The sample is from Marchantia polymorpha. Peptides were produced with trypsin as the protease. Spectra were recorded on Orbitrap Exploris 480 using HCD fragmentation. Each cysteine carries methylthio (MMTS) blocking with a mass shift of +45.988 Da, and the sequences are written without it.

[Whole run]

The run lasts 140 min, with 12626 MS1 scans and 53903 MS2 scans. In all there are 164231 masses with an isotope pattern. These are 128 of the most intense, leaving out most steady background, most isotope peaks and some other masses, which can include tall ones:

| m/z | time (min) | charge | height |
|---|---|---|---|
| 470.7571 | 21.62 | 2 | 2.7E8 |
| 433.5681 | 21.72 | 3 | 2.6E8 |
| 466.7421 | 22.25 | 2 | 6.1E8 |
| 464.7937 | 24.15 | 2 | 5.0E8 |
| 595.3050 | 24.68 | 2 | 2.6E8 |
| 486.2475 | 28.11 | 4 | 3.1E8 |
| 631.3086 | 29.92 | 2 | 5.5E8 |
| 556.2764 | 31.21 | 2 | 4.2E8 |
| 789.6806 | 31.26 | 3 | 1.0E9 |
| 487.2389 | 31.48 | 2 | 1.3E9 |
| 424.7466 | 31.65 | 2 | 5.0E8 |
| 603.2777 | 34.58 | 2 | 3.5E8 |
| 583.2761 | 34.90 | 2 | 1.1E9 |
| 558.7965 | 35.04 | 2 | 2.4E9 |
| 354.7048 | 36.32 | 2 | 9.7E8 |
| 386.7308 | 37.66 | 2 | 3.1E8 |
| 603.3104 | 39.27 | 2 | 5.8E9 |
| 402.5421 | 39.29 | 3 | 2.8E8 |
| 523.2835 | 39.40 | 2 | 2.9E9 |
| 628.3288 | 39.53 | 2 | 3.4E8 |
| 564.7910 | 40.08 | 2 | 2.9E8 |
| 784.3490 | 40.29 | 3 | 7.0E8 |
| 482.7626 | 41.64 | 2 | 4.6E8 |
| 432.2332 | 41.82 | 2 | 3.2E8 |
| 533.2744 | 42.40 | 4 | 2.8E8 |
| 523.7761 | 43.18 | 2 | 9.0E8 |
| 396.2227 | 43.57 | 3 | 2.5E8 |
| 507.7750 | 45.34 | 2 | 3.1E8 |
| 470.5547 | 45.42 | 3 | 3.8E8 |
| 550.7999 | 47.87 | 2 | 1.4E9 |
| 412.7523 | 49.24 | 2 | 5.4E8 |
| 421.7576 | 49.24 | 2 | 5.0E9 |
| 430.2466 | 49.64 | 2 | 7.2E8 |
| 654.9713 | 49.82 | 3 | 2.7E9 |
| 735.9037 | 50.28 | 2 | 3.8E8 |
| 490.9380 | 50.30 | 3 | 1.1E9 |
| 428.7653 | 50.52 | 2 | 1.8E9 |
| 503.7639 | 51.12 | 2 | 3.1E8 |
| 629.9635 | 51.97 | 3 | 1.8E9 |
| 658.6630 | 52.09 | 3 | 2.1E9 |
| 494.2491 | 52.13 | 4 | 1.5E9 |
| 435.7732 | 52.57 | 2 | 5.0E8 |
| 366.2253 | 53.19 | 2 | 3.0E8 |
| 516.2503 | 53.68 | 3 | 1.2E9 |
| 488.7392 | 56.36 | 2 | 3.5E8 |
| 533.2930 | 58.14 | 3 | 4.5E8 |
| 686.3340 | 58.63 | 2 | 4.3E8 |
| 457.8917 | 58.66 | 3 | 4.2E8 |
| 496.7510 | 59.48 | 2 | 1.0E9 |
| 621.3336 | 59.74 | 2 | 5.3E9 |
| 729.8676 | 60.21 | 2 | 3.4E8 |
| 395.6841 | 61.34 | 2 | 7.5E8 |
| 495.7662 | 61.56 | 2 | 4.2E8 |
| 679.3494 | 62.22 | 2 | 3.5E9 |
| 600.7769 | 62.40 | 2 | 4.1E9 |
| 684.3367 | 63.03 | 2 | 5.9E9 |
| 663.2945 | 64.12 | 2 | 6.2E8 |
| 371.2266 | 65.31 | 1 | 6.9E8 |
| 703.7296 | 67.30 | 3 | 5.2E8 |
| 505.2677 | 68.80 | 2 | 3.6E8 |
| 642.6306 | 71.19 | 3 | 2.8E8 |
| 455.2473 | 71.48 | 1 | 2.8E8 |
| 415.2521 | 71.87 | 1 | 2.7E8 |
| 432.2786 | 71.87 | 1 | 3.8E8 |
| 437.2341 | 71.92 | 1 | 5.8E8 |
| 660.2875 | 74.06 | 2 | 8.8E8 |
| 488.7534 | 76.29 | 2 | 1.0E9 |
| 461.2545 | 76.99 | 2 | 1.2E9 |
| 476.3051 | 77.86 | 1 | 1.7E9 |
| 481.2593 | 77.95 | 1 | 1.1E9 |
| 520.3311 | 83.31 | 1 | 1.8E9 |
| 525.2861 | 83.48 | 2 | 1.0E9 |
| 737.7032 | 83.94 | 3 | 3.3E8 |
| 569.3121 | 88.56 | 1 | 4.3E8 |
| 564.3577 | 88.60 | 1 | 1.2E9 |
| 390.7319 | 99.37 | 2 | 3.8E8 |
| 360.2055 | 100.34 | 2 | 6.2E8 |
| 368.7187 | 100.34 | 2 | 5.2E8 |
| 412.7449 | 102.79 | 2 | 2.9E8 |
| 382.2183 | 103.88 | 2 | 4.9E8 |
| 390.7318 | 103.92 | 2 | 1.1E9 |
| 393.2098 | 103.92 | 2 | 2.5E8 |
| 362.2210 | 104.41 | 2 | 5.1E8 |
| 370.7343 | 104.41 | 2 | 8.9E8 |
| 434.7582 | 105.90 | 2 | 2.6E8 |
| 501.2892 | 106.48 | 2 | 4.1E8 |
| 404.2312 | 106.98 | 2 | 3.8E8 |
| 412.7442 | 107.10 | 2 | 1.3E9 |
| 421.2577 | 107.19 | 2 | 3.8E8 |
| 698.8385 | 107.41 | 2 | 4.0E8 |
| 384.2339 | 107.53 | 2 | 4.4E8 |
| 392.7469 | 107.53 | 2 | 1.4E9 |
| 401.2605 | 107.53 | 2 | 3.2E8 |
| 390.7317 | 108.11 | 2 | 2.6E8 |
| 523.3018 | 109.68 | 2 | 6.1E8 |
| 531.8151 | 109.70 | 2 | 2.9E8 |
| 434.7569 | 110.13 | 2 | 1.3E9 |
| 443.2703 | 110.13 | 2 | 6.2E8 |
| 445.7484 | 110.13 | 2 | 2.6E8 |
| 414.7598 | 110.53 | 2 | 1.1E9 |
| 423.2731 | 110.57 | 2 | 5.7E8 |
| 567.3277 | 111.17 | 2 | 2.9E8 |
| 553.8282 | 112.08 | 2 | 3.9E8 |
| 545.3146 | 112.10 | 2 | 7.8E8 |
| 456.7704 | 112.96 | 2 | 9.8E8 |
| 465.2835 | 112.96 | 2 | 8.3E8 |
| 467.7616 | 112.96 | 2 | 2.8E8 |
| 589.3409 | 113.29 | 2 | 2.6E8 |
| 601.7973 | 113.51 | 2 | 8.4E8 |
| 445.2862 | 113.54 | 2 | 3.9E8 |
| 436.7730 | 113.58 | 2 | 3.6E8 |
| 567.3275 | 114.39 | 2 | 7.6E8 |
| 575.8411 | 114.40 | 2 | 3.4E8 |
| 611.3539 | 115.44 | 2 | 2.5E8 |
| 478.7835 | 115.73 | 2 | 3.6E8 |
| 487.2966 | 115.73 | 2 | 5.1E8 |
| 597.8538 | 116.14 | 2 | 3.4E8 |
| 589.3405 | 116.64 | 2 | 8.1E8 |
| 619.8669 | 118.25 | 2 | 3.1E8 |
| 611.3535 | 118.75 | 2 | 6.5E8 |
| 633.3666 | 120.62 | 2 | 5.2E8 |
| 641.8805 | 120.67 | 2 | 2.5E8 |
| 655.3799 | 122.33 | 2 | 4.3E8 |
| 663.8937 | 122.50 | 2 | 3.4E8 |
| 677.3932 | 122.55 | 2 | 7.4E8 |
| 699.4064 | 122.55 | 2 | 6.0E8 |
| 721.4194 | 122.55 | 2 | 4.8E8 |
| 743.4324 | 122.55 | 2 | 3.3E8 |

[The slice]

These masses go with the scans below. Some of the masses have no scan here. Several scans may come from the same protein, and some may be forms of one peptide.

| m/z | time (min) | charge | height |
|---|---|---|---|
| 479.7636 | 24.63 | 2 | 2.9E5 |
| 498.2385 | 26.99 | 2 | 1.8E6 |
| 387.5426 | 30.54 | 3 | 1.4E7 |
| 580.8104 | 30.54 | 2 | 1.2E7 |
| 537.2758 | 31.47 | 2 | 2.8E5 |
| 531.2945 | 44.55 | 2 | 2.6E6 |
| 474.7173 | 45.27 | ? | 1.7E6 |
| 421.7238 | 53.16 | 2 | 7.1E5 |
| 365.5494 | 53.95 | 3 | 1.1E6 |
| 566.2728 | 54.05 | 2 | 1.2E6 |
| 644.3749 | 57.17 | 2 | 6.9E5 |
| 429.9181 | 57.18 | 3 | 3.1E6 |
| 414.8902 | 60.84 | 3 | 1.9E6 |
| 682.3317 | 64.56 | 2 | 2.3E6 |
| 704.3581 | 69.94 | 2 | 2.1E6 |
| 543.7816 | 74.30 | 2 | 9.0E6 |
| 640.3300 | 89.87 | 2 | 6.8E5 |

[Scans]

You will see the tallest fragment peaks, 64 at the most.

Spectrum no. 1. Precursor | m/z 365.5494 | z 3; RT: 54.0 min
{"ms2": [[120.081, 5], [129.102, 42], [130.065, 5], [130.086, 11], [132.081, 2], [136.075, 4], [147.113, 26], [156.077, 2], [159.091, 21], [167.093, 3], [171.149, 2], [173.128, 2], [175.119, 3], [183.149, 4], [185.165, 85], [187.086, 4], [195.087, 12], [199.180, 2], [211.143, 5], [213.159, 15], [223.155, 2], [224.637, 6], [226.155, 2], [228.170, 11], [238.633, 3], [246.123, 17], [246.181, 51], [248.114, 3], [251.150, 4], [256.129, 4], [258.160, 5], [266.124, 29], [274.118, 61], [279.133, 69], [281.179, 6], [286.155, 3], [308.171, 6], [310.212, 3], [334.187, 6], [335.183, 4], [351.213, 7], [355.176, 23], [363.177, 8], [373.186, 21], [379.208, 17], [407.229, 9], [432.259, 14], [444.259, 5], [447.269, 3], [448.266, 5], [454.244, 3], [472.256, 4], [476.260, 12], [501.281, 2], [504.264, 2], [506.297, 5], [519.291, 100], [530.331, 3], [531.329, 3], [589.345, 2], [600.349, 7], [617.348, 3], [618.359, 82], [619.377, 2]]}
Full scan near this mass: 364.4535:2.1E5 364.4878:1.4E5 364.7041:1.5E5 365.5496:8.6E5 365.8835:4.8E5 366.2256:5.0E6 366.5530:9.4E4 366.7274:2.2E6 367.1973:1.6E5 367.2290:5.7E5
Fragment ions:
279.133  y(2)+
407.229  y(3)+
506.297  y(4)+
619.377  y(5)+
266.124  b(3)+
379.208  b(4)+
476.260  b(5)+
238.633  b(5)++
589.345  b(6)+
248.114  b(3)-H2O+
351.213  a(4)+
448.266  a(5)+
136.075  Y immonium
Assignment: AGHLPLVKPY [almost certain]
Protein: Clathrin heavy chain (AXG93_2402s1260, A0A176VTJ1)

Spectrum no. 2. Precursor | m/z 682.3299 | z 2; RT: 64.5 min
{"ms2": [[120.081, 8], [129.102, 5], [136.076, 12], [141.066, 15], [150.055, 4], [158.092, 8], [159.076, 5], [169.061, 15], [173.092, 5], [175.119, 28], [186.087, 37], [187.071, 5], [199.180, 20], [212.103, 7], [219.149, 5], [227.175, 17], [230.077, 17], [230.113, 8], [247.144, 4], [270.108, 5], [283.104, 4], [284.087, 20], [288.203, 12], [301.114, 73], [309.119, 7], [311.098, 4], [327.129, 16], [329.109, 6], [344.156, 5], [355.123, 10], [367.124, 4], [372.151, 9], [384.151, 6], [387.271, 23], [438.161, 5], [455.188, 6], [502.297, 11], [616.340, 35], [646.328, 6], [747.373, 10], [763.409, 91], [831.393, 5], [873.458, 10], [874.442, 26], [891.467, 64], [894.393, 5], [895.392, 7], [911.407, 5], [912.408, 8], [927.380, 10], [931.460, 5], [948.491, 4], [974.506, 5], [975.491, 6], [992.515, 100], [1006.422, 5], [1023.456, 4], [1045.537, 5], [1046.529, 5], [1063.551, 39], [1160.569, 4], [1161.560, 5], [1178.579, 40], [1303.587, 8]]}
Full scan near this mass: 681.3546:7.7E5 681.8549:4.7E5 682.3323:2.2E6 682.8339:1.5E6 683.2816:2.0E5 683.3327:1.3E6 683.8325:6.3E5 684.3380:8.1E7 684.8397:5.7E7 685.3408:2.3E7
Fragment ions:
175.119  y(1)+
288.203  y(2)+
387.271  y(3)+
502.297  y(4)+
616.340  y(5)+
763.409  y(6)+
891.467  y(7)+
992.515  y(8)+
1063.551  y(9)+
1178.579  y(10)+
186.087  b(2)+
301.114  b(3)+
372.151  b(4)+
873.458  y(7)-H2O+
874.442  y(7)-NH3+
974.506  y(8)-H2O+
975.491  y(8)-NH3+
1045.537  y(9)-H2O+
1046.529  y(9)-NH3+
1160.569  y(10)-H2O+
1161.560  y(10)-NH3+
169.061  b(2)-NH3+
283.104  b(3)-H2O+
284.087  b(3)-NH3+
355.123  b(4)-NH3+
455.188  b(5)-H2O+
158.092  a(2)+
344.156  a(4)+
159.076  int(DA-CO)
173.092  int(AT)
187.071  int(DA)
212.103  int(TQ-H2O)
230.077  int(ND)
230.113  int(TQ)
120.081  F immonium
Assignment: ANDATQFNDVIR [almost certain]
Protein: Clathrin heavy chain (AXG93_2402s1260, A0A176VTJ1)

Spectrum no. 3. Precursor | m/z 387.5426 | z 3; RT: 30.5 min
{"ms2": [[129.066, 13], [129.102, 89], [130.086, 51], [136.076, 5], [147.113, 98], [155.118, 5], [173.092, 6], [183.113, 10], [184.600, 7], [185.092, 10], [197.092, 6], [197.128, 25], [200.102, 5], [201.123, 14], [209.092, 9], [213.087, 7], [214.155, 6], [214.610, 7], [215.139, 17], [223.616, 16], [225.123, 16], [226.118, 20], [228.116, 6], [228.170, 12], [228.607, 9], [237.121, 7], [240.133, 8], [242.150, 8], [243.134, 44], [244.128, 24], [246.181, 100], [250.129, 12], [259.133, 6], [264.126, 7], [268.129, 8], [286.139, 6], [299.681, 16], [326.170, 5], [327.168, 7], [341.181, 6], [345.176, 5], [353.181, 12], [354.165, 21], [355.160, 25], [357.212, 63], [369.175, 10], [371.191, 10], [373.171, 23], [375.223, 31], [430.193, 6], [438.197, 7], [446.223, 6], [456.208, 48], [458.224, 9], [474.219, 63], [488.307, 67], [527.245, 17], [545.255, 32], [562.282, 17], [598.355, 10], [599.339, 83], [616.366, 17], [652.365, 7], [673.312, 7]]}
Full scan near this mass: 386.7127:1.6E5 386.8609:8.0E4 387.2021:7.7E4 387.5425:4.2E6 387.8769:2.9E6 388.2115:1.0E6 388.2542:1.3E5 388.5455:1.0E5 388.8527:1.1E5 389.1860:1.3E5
Fragment ions:
147.113  y(1)+
246.181  y(2)+
375.223  y(3)+
488.307  y(4)+
616.366  y(5)+
244.128  b(2)+
373.171  b(3)+
474.219  b(4)+
545.255  b(5)+
673.312  b(6)+
458.224  b(8)++
129.102  y(1)-H2O+
130.086  y(1)-NH3+
228.170  y(2)-H2O+
357.212  y(3)-H2O+
598.355  y(5)-H2O+
599.339  y(5)-NH3+
299.681  y(5)-H2O++
226.118  b(2)-H2O+
355.160  b(3)-H2O+
456.208  b(4)-H2O+
228.607  b(4)-H2O++
527.245  b(5)-H2O+
264.126  b(5)-H2O++
345.176  a(3)+
446.223  a(4)+
173.092  int(TA)
200.102  int(AQ)
214.155  int(QL-CO)
215.139  int(LE-CO)
225.123  int(LE-H2O)
242.150  int(QL)
243.134  int(LE)
353.181  int(QLE-H2O)
371.191  int(QLE)
430.193  int(ETAQ)
Assignment: DKETAQLEVK [almost certain]
Protein: Clathrin heavy chain (AXG93_2402s1260, A0A176VTJ1)

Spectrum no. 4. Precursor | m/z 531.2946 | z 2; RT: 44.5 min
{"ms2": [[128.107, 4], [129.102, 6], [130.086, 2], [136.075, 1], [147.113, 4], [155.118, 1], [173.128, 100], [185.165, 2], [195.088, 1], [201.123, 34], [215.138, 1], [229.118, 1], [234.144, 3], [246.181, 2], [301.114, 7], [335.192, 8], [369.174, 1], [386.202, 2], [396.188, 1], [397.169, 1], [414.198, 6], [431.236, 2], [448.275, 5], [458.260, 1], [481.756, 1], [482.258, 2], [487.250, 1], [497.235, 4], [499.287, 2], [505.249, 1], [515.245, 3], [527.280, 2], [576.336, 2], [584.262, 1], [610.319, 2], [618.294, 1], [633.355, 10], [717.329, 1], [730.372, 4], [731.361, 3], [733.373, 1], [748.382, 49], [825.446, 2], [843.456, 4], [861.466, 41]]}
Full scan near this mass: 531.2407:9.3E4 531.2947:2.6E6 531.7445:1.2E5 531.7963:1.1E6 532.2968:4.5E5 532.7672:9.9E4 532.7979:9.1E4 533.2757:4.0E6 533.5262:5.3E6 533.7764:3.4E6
Fragment ions:
147.113  y(1)+
234.144  y(2)+
335.192  y(3)+
448.275  y(4)+
576.336  y(5)+
633.355  y(6)+
748.382  y(7)+
861.466  y(8)+
431.236  y(8)++
201.123  b(2)+
129.102  y(1)-H2O+
130.086  y(1)-NH3+
730.372  y(7)-H2O+
731.361  y(7)-NH3+
843.456  y(8)-H2O+
173.128  a(2)+
215.138  int(LT)
229.118  int(IN[Deamidated])
301.114  int(N[Deamidated]GQ)
414.198  int(IN[Deamidated]GQ)
Assignment: TVIN[Deamidated]GQLTSK [almost certain]
Protein: Clathrin heavy chain (AXG93_2402s1260, A0A176VTJ1)

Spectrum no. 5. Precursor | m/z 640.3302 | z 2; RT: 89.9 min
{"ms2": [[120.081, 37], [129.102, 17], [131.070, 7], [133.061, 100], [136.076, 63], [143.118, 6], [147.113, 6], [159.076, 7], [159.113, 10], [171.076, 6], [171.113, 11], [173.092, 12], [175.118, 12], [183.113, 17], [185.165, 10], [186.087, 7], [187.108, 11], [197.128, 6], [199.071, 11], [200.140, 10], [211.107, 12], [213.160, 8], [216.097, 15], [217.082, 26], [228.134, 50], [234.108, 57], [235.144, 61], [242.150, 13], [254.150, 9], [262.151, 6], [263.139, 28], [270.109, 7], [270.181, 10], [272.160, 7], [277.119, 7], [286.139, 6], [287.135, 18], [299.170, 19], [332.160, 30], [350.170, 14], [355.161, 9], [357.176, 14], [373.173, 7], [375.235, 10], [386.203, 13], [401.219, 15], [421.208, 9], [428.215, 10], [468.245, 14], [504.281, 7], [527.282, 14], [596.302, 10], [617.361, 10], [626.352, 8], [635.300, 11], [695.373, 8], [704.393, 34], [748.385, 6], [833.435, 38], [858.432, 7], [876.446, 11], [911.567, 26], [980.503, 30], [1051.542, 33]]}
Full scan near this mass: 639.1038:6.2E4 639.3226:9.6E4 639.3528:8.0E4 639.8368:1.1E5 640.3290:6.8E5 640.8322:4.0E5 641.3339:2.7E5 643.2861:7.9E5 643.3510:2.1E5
Fragment ions:
175.118  y(1)+
262.151  y(2)+
375.235  y(3)+
504.281  y(4)+
617.361  y(5)+
704.393  y(6)+
833.435  y(7)+
980.503  y(8)+
1051.542  y(9)+
228.134  b(2)+
299.170  b(3)+
211.107  b(2)-NH3+
200.140  a(2)+
120.081  F immonium
Assignment: LNAFESLELSR via the M+1 peak [highly likely]
Protein: Clathrin heavy chain (AXG93_2402s1260, A0A176VTJ1)

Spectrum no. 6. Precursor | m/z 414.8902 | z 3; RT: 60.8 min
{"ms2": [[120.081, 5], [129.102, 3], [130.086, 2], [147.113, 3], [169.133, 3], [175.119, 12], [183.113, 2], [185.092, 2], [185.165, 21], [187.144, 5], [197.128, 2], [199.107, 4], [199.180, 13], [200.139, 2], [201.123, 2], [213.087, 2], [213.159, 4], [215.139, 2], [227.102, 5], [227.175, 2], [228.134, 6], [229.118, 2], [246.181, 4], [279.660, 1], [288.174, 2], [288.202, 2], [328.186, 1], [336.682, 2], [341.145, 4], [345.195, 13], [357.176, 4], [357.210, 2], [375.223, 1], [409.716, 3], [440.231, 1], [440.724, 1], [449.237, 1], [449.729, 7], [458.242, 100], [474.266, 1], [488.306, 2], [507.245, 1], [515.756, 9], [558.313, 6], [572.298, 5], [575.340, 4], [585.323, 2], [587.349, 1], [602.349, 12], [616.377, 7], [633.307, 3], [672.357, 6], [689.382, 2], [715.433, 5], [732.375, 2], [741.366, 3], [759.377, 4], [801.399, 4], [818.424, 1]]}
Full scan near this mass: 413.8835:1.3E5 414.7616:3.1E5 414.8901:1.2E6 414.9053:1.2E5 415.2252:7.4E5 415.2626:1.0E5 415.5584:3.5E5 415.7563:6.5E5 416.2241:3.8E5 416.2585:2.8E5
Fragment ions:
175.119  y(1)+
575.340  y(4)+
288.174  y(4)++
689.382  y(5)+
345.195  y(5)++
818.424  y(6)+
409.716  y(6)++
458.242  y(7)++
515.756  y(8)++
572.298  y(9)++
213.159  b(2)+
328.186  b(3)+
558.313  y(4)-NH3+
279.660  y(4)-NH3++
672.357  y(5)-NH3+
336.682  y(5)-NH3++
801.399  y(6)-NH3+
449.237  y(7)-H2O++
449.729  y(7)-NH3++
507.245  y(8)-NH3++
185.165  a(2)+
185.092  int(DP-CO)
199.107  int(PE-CO)
201.123  int(LD-CO)
213.087  int(DP)
227.102  int(PE)
229.118  int(LD)
341.145  int(PEN)
741.366  int(PENPFR)
120.081  F immonium
Assignment: VLDPENPFRR [almost certain]
Protein: Clathrin heavy chain (AXG93_2402s1260, A0A176VTJ1)

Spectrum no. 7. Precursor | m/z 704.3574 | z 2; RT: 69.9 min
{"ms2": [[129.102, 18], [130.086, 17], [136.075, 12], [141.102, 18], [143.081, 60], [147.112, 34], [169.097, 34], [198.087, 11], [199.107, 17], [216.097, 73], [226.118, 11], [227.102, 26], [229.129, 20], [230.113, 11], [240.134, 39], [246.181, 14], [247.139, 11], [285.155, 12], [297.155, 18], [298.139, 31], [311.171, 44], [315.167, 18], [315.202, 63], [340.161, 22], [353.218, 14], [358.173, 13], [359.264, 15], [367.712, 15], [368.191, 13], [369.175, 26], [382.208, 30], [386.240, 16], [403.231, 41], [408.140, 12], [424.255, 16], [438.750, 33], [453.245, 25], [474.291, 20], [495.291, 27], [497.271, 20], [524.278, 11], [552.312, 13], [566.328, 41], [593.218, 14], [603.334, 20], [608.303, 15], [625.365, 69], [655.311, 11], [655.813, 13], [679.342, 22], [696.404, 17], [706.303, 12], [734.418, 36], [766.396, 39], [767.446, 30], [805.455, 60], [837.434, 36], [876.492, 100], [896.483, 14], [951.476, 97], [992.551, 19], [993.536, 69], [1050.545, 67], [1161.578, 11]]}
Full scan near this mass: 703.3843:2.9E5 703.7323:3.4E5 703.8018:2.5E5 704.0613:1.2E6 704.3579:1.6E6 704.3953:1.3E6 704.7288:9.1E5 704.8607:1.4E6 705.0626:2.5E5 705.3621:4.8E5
Fragment ions:
147.112  y(1)+
246.181  y(2)+
359.264  y(3)+
474.291  y(4)+
603.334  y(5)+
766.396  y(6)+
837.434  y(7)+
951.476  y(8)+
1050.545  y(9)+
143.081  b(2)+
230.113  b(3)+
358.173  b(4)+
129.102  y(1)-H2O+
130.086  y(1)-NH3+
1161.578  y(10)-NH3+
340.161  b(4)-H2O+
285.155  int(VNA)
297.155  int(SQV-H2O)
315.167  int(SQV)
408.140  int(YED)
136.075  Y immonium
Assignment: AASQVNAYEDLVK [almost certain]
Protein: Clathrin heavy chain (AXG93_2402s1260, A0A176VTJ1)
Further peaks fit a co-eluting peptide: APAIAAAPAAAVAAPQAAPAAAPAK/3 at m/z 703.73, with b(2)+ 169.097, b(3)+ 240.134, y(3)+ 315.202, b(4)+ 353.218, y(4)+ 386.240, b(5)+ 424.255, b(6)+ 495.291, b(7)+ 566.328, y(7)+ 625.365, y(8)+ 696.404, b(9)+ 734.418, b(10)+ 805.455, b(11)+ 876.492, y(11)+ 992.551

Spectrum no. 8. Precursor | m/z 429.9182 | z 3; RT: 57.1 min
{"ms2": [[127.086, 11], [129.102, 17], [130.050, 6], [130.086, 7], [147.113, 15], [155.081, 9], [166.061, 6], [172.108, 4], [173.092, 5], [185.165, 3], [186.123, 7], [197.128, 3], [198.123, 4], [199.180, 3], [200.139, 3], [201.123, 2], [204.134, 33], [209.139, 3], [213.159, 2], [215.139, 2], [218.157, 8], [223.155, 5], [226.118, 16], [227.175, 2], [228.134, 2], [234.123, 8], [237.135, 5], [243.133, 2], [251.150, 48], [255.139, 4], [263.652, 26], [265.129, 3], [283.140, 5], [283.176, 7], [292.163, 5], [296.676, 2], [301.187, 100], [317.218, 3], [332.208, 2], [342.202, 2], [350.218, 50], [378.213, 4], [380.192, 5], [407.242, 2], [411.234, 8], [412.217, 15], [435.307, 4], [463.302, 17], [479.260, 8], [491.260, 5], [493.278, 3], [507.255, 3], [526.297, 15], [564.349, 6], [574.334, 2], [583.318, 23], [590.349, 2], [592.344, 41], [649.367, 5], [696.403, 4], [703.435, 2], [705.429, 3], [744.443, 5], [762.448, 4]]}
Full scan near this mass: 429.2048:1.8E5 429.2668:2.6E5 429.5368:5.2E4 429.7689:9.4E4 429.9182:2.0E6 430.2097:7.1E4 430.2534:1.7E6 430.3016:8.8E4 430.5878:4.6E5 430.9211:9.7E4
Fragment ions:
147.113  y(1)+
204.134  y(2)+
301.187  y(3)+
526.297  y(5)+
263.652  y(5)++
583.318  y(6)+
292.163  y(6)++
696.403  y(7)+
251.150  b(2)+
350.218  b(3)+
463.302  b(4)+
592.344  b(5)+
296.676  b(5)++
705.429  b(6)+
762.448  b(7)+
129.102  y(1)-H2O+
130.086  y(1)-NH3+
186.123  y(2)-H2O+
283.176  y(3)-H2O+
411.234  y(4)-H2O+
412.217  y(4)-NH3+
255.139  y(5)-NH3++
332.208  b(3)-H2O+
574.334  b(5)-H2O+
744.443  b(7)-H2O+
223.155  a(2)+
435.307  a(4)+
564.349  a(5)+
127.086  int(GP-CO)
155.081  int(GP)
185.165  int(VI-CO)
198.123  int(PQ-CO)
209.139  int(HV-CO)
213.159  int(VI)
215.139  int(IE-CO)
226.118  int(PQ)
237.135  int(HV)
243.133  int(IE)
283.140  int(GPQ)
342.202  int(VIE)
380.192  int(GPQP)
479.260  int(HVIE)
Assignment: LHVIELGPQPGK [almost certain]
Protein: Clathrin heavy chain (AXG93_2402s1260, A0A176VTJ1)

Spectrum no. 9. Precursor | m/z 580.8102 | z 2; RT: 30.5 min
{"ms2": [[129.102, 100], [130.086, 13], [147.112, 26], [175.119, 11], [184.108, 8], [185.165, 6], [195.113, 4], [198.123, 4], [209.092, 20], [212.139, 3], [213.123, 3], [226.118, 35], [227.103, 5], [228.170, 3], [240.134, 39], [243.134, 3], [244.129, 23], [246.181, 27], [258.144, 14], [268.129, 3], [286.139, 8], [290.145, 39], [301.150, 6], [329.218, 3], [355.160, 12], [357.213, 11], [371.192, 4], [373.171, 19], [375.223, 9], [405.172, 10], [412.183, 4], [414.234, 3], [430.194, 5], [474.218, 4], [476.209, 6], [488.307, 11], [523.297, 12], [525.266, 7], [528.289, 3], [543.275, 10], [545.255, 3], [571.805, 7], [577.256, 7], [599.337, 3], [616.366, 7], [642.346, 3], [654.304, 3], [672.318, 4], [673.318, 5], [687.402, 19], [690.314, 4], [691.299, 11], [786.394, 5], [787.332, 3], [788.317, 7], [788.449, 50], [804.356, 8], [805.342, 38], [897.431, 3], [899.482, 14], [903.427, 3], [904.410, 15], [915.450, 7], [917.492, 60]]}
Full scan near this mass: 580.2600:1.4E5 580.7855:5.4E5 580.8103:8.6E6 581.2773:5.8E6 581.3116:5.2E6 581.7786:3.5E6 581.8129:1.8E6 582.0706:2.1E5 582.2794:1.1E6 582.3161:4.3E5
Same neutral mass as scan 3, in a different charge state and at about the same time. The peaks in common include scan 3's b(4)+, b(5)+, b(6)+, y(1)+, y(2)+, y(3)+, y(4)+ and y(5)+.
Fragment ions:
147.112  y(1)+
246.181  y(2)+
375.223  y(3)+
488.307  y(4)+
616.366  y(5)+
687.402  y(6)+
788.449  y(7)+
917.492  y(8)+
523.297  y(9)++
244.129  b(2)+
373.171  b(3)+
474.218  b(4)+
545.255  b(5)+
673.318  b(6)+
786.394  b(7)+
129.102  y(1)-H2O+
130.086  y(1)-NH3+
228.170  y(2)-H2O+
357.213  y(3)-H2O+
599.337  y(5)-NH3+
899.482  y(8)-H2O+
226.118  b(2)-H2O+
227.103  b(2)-NH3+
355.160  b(3)-H2O+
897.431  b(8)-H2O+
571.805  precursor-H2O++
240.134  int(KE-H2O)
243.134  int(LE)
258.144  int(KE)
301.150  int(TAQ)
371.192  int(QLE)
414.234  int(TAQL)
430.194  int(ETAQ)
Assignment: DKETAQLEVK [almost certain]
Protein: Clathrin heavy chain (AXG93_2402s1260, A0A176VTJ1)

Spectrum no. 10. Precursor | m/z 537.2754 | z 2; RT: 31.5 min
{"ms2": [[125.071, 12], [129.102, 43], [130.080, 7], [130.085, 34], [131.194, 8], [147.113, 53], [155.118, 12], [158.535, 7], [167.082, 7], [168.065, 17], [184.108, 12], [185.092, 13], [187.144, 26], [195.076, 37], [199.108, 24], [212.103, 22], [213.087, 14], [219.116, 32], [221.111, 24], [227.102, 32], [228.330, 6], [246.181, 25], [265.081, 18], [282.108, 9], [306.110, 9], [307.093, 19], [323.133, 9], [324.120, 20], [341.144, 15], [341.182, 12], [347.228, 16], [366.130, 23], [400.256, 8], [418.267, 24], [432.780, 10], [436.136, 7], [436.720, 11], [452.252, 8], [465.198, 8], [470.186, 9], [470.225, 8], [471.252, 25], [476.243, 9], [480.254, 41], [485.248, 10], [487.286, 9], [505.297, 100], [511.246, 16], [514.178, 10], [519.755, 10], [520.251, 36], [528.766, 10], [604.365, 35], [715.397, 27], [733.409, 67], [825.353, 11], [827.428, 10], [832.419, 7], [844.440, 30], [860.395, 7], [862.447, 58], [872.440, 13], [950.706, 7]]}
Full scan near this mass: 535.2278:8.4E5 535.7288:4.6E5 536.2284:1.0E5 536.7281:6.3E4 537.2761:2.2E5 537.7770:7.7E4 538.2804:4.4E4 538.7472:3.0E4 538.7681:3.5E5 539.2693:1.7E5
Fragment ions:
147.113  y(1)+
246.181  y(2)+
347.228  y(3)+
418.267  y(4)+
505.297  y(5)+
604.365  y(6)+
733.409  y(7)+
862.447  y(8)+
480.254  y(9)++
212.103  b(2)+
341.144  b(3)+
470.186  b(4)+
129.102  y(1)-H2O+
130.085  y(1)-NH3+
400.256  y(4)-H2O+
487.286  y(5)-H2O+
715.397  y(7)-H2O+
844.440  y(8)-H2O+
471.252  y(9)-H2O++
195.076  b(2)-NH3+
323.133  b(3)-H2O+
324.120  b(3)-NH3+
184.108  a(2)+
528.766  precursor-NH3++
199.108  int(PE-CO)
227.102  int(PE)
Assignment: NPEQ[Deamidated]VSATVK [almost certain]
Protein: Clathrin heavy chain (AXG93_2402s1260, A0A176VTJ1)

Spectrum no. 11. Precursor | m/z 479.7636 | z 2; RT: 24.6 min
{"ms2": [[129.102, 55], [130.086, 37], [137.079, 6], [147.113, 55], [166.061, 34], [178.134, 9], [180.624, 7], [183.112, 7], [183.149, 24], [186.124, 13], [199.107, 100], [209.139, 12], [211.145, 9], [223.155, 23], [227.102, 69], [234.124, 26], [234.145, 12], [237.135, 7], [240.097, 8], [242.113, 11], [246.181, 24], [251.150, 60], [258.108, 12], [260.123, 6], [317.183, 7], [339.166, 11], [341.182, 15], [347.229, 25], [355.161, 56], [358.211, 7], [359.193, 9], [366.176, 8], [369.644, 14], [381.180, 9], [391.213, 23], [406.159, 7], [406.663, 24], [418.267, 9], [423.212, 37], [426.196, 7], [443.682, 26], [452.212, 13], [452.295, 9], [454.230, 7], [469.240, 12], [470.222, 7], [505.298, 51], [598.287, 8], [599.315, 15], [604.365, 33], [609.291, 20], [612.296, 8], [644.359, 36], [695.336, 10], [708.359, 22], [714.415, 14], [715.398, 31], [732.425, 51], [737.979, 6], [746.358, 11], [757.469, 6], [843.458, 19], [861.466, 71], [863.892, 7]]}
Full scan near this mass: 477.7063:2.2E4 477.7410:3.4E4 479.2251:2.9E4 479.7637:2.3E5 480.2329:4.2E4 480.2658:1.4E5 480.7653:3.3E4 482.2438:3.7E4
Compared with scan 10, this peptide measures about 115.02 Da lighter. Recurring here: that scan's y(1)+, y(2)+, y(3)+, y(4)+, y(5)+ and y(6)+. Moved by the same mass: scan 10's b(4)+ to 355.161 (b(3)+ here).
Fragment ions:
147.113  y(1)+
246.181  y(2)+
347.229  y(3)+
418.267  y(4)+
505.298  y(5)+
604.365  y(6)+
732.425  y(7)+
861.466  y(8)+
227.102  b(2)+
355.161  b(3)+
454.230  b(4)+
612.296  b(6)+
129.102  y(1)-H2O+
130.086  y(1)-NH3+
714.415  y(7)-H2O+
715.398  y(7)-NH3+
843.458  y(8)-H2O+
695.336  b(7)-H2O+
199.107  a(2)+
240.097  int(EQ-H2O)
242.113  int(SAT-H2O)
258.108  int(EQ)
260.123  int(SAT)
359.193  int(VSAT)
Assignment: PEQVSATVK [almost certain]
Protein: Clathrin heavy chain (AXG93_2402s1260, A0A176VTJ1)

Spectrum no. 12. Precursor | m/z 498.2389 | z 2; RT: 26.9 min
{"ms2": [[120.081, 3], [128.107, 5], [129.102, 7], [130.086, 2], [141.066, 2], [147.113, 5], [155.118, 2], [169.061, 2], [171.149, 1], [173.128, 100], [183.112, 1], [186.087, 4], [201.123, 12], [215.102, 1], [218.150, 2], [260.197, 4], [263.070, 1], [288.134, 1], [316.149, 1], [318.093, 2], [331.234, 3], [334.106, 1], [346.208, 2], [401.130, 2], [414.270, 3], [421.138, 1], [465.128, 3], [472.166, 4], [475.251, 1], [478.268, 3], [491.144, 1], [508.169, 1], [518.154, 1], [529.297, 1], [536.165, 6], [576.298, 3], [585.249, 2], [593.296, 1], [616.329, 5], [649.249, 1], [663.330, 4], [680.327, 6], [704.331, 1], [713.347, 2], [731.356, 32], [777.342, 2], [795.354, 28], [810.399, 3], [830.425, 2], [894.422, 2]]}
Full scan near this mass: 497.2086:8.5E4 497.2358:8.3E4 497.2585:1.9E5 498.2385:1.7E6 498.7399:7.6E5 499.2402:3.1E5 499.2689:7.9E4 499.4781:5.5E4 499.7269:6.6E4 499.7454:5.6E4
Fragment ions:
147.113  y(1)+
260.197  y(2)+
331.234  y(3)+
478.268  y(4)+
593.296  y(5)+
680.327  y(6)+
795.354  y(7)+
894.422  y(8)+
201.123  b(2)+
316.149  b(3)+
129.102  y(1)-H2O+
130.086  y(1)-NH3+
414.270  y(4)-CH4SO+
529.297  y(5)-CH4SO+
616.329  y(6)-CH4SO+
731.356  y(7)-CH4SO+
777.342  y(7)-H2O+
830.425  y(8)-CH4SO+
183.112  b(2)-H2O+
173.128  a(2)+
215.102  int(VD)
263.070  int(DM[Oxidation])
318.093  int(DSD)
334.106  int(DM[Oxidation]A)
421.138  int(SDM[Oxidation]A)
465.128  int(DSDM[Oxidation])
Assignment: TVDSDM[Oxidation]ALK [almost certain]
Protein: Clathrin heavy chain (AXG93_2402s1260, A0A176VTJ1)

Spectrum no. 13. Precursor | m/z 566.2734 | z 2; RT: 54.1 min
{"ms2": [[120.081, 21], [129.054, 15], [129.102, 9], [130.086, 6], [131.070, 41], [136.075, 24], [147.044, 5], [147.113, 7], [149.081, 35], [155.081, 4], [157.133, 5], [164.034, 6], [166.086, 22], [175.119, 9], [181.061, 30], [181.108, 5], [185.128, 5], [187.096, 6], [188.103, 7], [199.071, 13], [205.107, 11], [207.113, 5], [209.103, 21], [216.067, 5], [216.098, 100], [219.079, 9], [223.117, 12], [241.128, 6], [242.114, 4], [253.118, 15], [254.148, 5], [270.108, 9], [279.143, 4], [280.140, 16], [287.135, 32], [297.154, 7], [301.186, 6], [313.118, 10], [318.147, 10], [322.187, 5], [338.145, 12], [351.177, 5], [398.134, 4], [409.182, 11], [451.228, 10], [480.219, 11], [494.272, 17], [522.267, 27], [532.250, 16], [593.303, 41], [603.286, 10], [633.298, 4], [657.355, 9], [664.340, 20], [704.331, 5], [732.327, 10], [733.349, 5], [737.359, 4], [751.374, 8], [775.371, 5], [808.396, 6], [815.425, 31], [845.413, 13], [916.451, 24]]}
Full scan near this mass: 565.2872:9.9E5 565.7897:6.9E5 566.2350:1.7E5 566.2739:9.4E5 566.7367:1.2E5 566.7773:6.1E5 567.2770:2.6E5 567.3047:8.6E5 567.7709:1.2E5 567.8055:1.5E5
Fragment ions:
166.086  y(1)+
253.118  y(2)+
532.250  y(5)+
603.286  y(6)+
732.327  y(7)+
845.413  y(8)+
916.451  y(9)+
216.098  b(2)+
287.135  b(3)+
737.359  b(7)+
808.396  b(8)+
199.071  b(2)-NH3+
270.108  b(3)-NH3+
188.103  a(2)+
280.140  int(AHA)
338.145  int(EAH)
351.177  int(AHAA)
409.182  int(EAHA)
451.228  int(LEAH)
120.081  F immonium
Assignment: SQALEAHAASF [almost certain]
Protein: Clathrin heavy chain (AXG93_2402s1260, A0A176VTJ1)

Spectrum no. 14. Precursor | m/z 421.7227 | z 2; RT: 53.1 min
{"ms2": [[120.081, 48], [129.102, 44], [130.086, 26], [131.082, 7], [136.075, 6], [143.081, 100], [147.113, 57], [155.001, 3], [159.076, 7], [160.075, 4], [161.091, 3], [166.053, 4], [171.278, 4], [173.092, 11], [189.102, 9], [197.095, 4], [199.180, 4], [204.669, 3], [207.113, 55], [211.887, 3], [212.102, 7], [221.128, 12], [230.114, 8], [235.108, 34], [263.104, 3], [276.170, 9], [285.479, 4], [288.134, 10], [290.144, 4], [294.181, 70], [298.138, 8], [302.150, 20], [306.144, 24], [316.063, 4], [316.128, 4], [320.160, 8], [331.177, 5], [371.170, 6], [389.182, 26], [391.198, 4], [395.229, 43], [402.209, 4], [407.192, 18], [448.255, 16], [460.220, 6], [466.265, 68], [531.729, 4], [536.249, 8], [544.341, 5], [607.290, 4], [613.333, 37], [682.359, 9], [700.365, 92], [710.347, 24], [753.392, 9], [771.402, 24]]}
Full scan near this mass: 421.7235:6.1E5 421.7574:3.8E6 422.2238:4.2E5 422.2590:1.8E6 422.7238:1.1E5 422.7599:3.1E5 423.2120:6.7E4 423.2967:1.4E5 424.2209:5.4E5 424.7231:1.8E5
Fragment ions:
147.113  y(1)+
294.181  y(2)+
395.229  y(3)+
466.265  y(4)+
613.333  y(5)+
700.365  y(6)+
771.402  y(7)+
143.081  b(2)+
230.114  b(3)+
129.102  y(1)-H2O+
130.086  y(1)-NH3+
276.170  y(2)-H2O+
448.255  y(4)-H2O+
682.359  y(6)-H2O+
753.392  y(7)-H2O+
212.102  b(3)-H2O+
131.082  int(AS-CO)
159.076  int(AS)
173.092  int(AT)
207.113  int(SF-CO)
235.108  int(SF)
288.134  int(ASF-H2O)
302.150  int(FAT-H2O)
306.144  int(ASF)
320.160  int(FAT)
407.192  int(SFAT)
120.081  F immonium
Assignment: AASFATFK [almost certain]
Protein: Clathrin heavy chain (AXG93_2402s1260, A0A176VTJ1)

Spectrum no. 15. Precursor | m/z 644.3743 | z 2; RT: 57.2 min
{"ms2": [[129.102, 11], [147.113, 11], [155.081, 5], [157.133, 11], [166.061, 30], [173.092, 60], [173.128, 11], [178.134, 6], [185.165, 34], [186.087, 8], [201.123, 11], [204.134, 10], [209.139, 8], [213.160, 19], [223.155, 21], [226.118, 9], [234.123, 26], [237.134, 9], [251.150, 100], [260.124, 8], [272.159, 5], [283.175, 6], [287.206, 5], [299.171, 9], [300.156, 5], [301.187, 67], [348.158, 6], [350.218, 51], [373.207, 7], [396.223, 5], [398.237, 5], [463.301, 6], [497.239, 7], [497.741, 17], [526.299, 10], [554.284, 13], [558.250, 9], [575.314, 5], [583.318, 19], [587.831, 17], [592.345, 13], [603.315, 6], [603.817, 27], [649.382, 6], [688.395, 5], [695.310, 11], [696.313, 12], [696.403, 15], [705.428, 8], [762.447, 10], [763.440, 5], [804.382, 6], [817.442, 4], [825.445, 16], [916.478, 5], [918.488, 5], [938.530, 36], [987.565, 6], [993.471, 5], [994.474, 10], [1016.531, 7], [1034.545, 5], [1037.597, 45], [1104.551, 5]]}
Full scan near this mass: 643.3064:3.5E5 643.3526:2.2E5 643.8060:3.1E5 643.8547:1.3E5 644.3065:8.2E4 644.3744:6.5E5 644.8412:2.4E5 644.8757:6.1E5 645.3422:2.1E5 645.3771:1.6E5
Same neutral mass as scan 8, in a different charge state and at about the same time. Shared peaks include that scan's b(6)+, b(7)+, y(1)+, y(2)+, y(3)+, y(5)+, y(6)+ and y(7)+.
Fragment ions:
147.113  y(1)+
204.134  y(2)+
301.187  y(3)+
526.299  y(5)+
583.318  y(6)+
696.403  y(7)+
825.445  y(8)+
938.530  y(9)+
1037.597  y(10)+
587.831  y(11)++
251.150  b(2)+
350.218  b(3)+
463.301  b(4)+
592.345  b(5)+
705.428  b(6)+
762.447  b(7)+
987.565  b(9)+
129.102  y(1)-H2O+
283.175  y(3)-H2O+
223.155  a(2)+
155.081  int(GP)
185.165  int(VI-CO)
209.139  int(HV-CO)
213.160  int(VI)
226.118  int(PQ)
237.134  int(HV)
300.156  int(ELG)
396.223  int(LGPQ)
Assignment: LHVIELGPQPGK [almost certain]
Protein: Clathrin heavy chain (AXG93_2402s1260, A0A176VTJ1)

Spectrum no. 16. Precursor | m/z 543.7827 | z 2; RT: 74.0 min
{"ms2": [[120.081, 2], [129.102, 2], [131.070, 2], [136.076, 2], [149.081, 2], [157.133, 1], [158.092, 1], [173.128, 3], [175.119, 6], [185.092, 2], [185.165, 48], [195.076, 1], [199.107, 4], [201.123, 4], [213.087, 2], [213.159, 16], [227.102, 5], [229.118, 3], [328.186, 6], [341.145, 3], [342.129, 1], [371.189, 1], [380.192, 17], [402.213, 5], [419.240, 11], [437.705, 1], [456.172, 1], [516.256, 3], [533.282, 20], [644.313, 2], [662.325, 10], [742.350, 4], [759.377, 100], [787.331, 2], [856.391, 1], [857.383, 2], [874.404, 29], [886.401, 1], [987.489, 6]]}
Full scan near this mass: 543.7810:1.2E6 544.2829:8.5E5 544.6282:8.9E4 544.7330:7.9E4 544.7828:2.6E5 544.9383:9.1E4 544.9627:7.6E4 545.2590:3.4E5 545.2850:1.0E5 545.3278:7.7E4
Relative to scan 6, this peptide measures about 156.10 Da lighter. Recurring here: that scan's b(2)+, b(3)+ and y(1)+. Moved by the same mass, divided by the ion's charge: that scan's y(4)+ to 419.240 (y(3)+ here), y(5)+ to 533.282 (y(4)+ here), y(6)+ to 662.325 (y(5)+ here), y(7)++ to 380.192 (y(6)++ here), y(8)++ to 437.705 (y(7)++ here).
Fragment ions:
175.119  y(1)+
419.240  y(3)+
533.282  y(4)+
662.325  y(5)+
759.377  y(6)+
380.192  y(6)++
874.404  y(7)+
437.705  y(7)++
987.489  y(8)+
213.159  b(2)+
328.186  b(3)+
158.092  y(1)-NH3+
402.213  y(3)-NH3+
516.256  y(4)-NH3+
644.313  y(5)-H2O+
742.350  y(6)-NH3+
371.189  y(6)-H2O++
856.391  y(7)-H2O+
857.383  y(7)-NH3+
185.165  a(2)+
185.092  int(DP-CO)
199.107  int(PE-CO)
201.123  int(LD-CO)
213.087  int(DP)
227.102  int(PE)
229.118  int(LD)
341.145  int(PEN)
342.129  int(DPE)
456.172  int(DPEN)
120.081  F immonium
Assignment: VLDPENPFR [almost certain]
Protein: Clathrin heavy chain (AXG93_2402s1260, A0A176VTJ1)

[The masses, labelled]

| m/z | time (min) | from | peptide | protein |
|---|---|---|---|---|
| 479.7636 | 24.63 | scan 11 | PEQVSATVK | Clathrin heavy chain (A0A176VTJ1) |
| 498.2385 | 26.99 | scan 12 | TVDSDM[Oxidation]ALK | Clathrin heavy chain (A0A176VTJ1) |
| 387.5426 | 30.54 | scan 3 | DKETAQLEVK | Clathrin heavy chain (A0A176VTJ1) |
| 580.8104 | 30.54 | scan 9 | DKETAQLEVK | Clathrin heavy chain (A0A176VTJ1) |
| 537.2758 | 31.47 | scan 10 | NPEQ[Deamidated]VSATVK | Clathrin heavy chain (A0A176VTJ1) |
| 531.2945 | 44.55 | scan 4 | TVIN[Deamidated]GQLTSK | Clathrin heavy chain (A0A176VTJ1) |
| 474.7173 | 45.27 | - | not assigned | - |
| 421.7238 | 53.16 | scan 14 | AASFATFK | Clathrin heavy chain (A0A176VTJ1) |
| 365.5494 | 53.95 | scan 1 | AGHLPLVKPY | Clathrin heavy chain (A0A176VTJ1) |
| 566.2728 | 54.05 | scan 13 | SQALEAHAASF | Clathrin heavy chain (A0A176VTJ1) |
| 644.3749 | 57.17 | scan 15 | LHVIELGPQPGK | Clathrin heavy chain (A0A176VTJ1) |
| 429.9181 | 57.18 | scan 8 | LHVIELGPQPGK | Clathrin heavy chain (A0A176VTJ1) |
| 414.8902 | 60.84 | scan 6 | VLDPENPFRR | Clathrin heavy chain (A0A176VTJ1) |
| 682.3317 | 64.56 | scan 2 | ANDATQFNDVIR | Clathrin heavy chain (A0A176VTJ1) |
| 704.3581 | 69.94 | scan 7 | AASQVNAYEDLVK | Clathrin heavy chain (A0A176VTJ1) |
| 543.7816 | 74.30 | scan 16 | VLDPENPFR | Clathrin heavy chain (A0A176VTJ1) |
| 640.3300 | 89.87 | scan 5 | LNAFESLELSR via the M+1 peak | Clathrin heavy chain (A0A176VTJ1) |

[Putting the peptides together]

- Scans 1, 2, 3, 4, 5, 6, 7, 8, 9, 10, 11, 12, 13, 14, 15 and 16: 14 peptides of Clathrin heavy chain (AXG93_2402s1260, A0A176VTJ1). These scans cover residues 201-215, 232-253, 440-450, 482-490, 973-982, 998-1007, 1145-1169, 1456-1465 and 1630-1639 of its 1702 residues.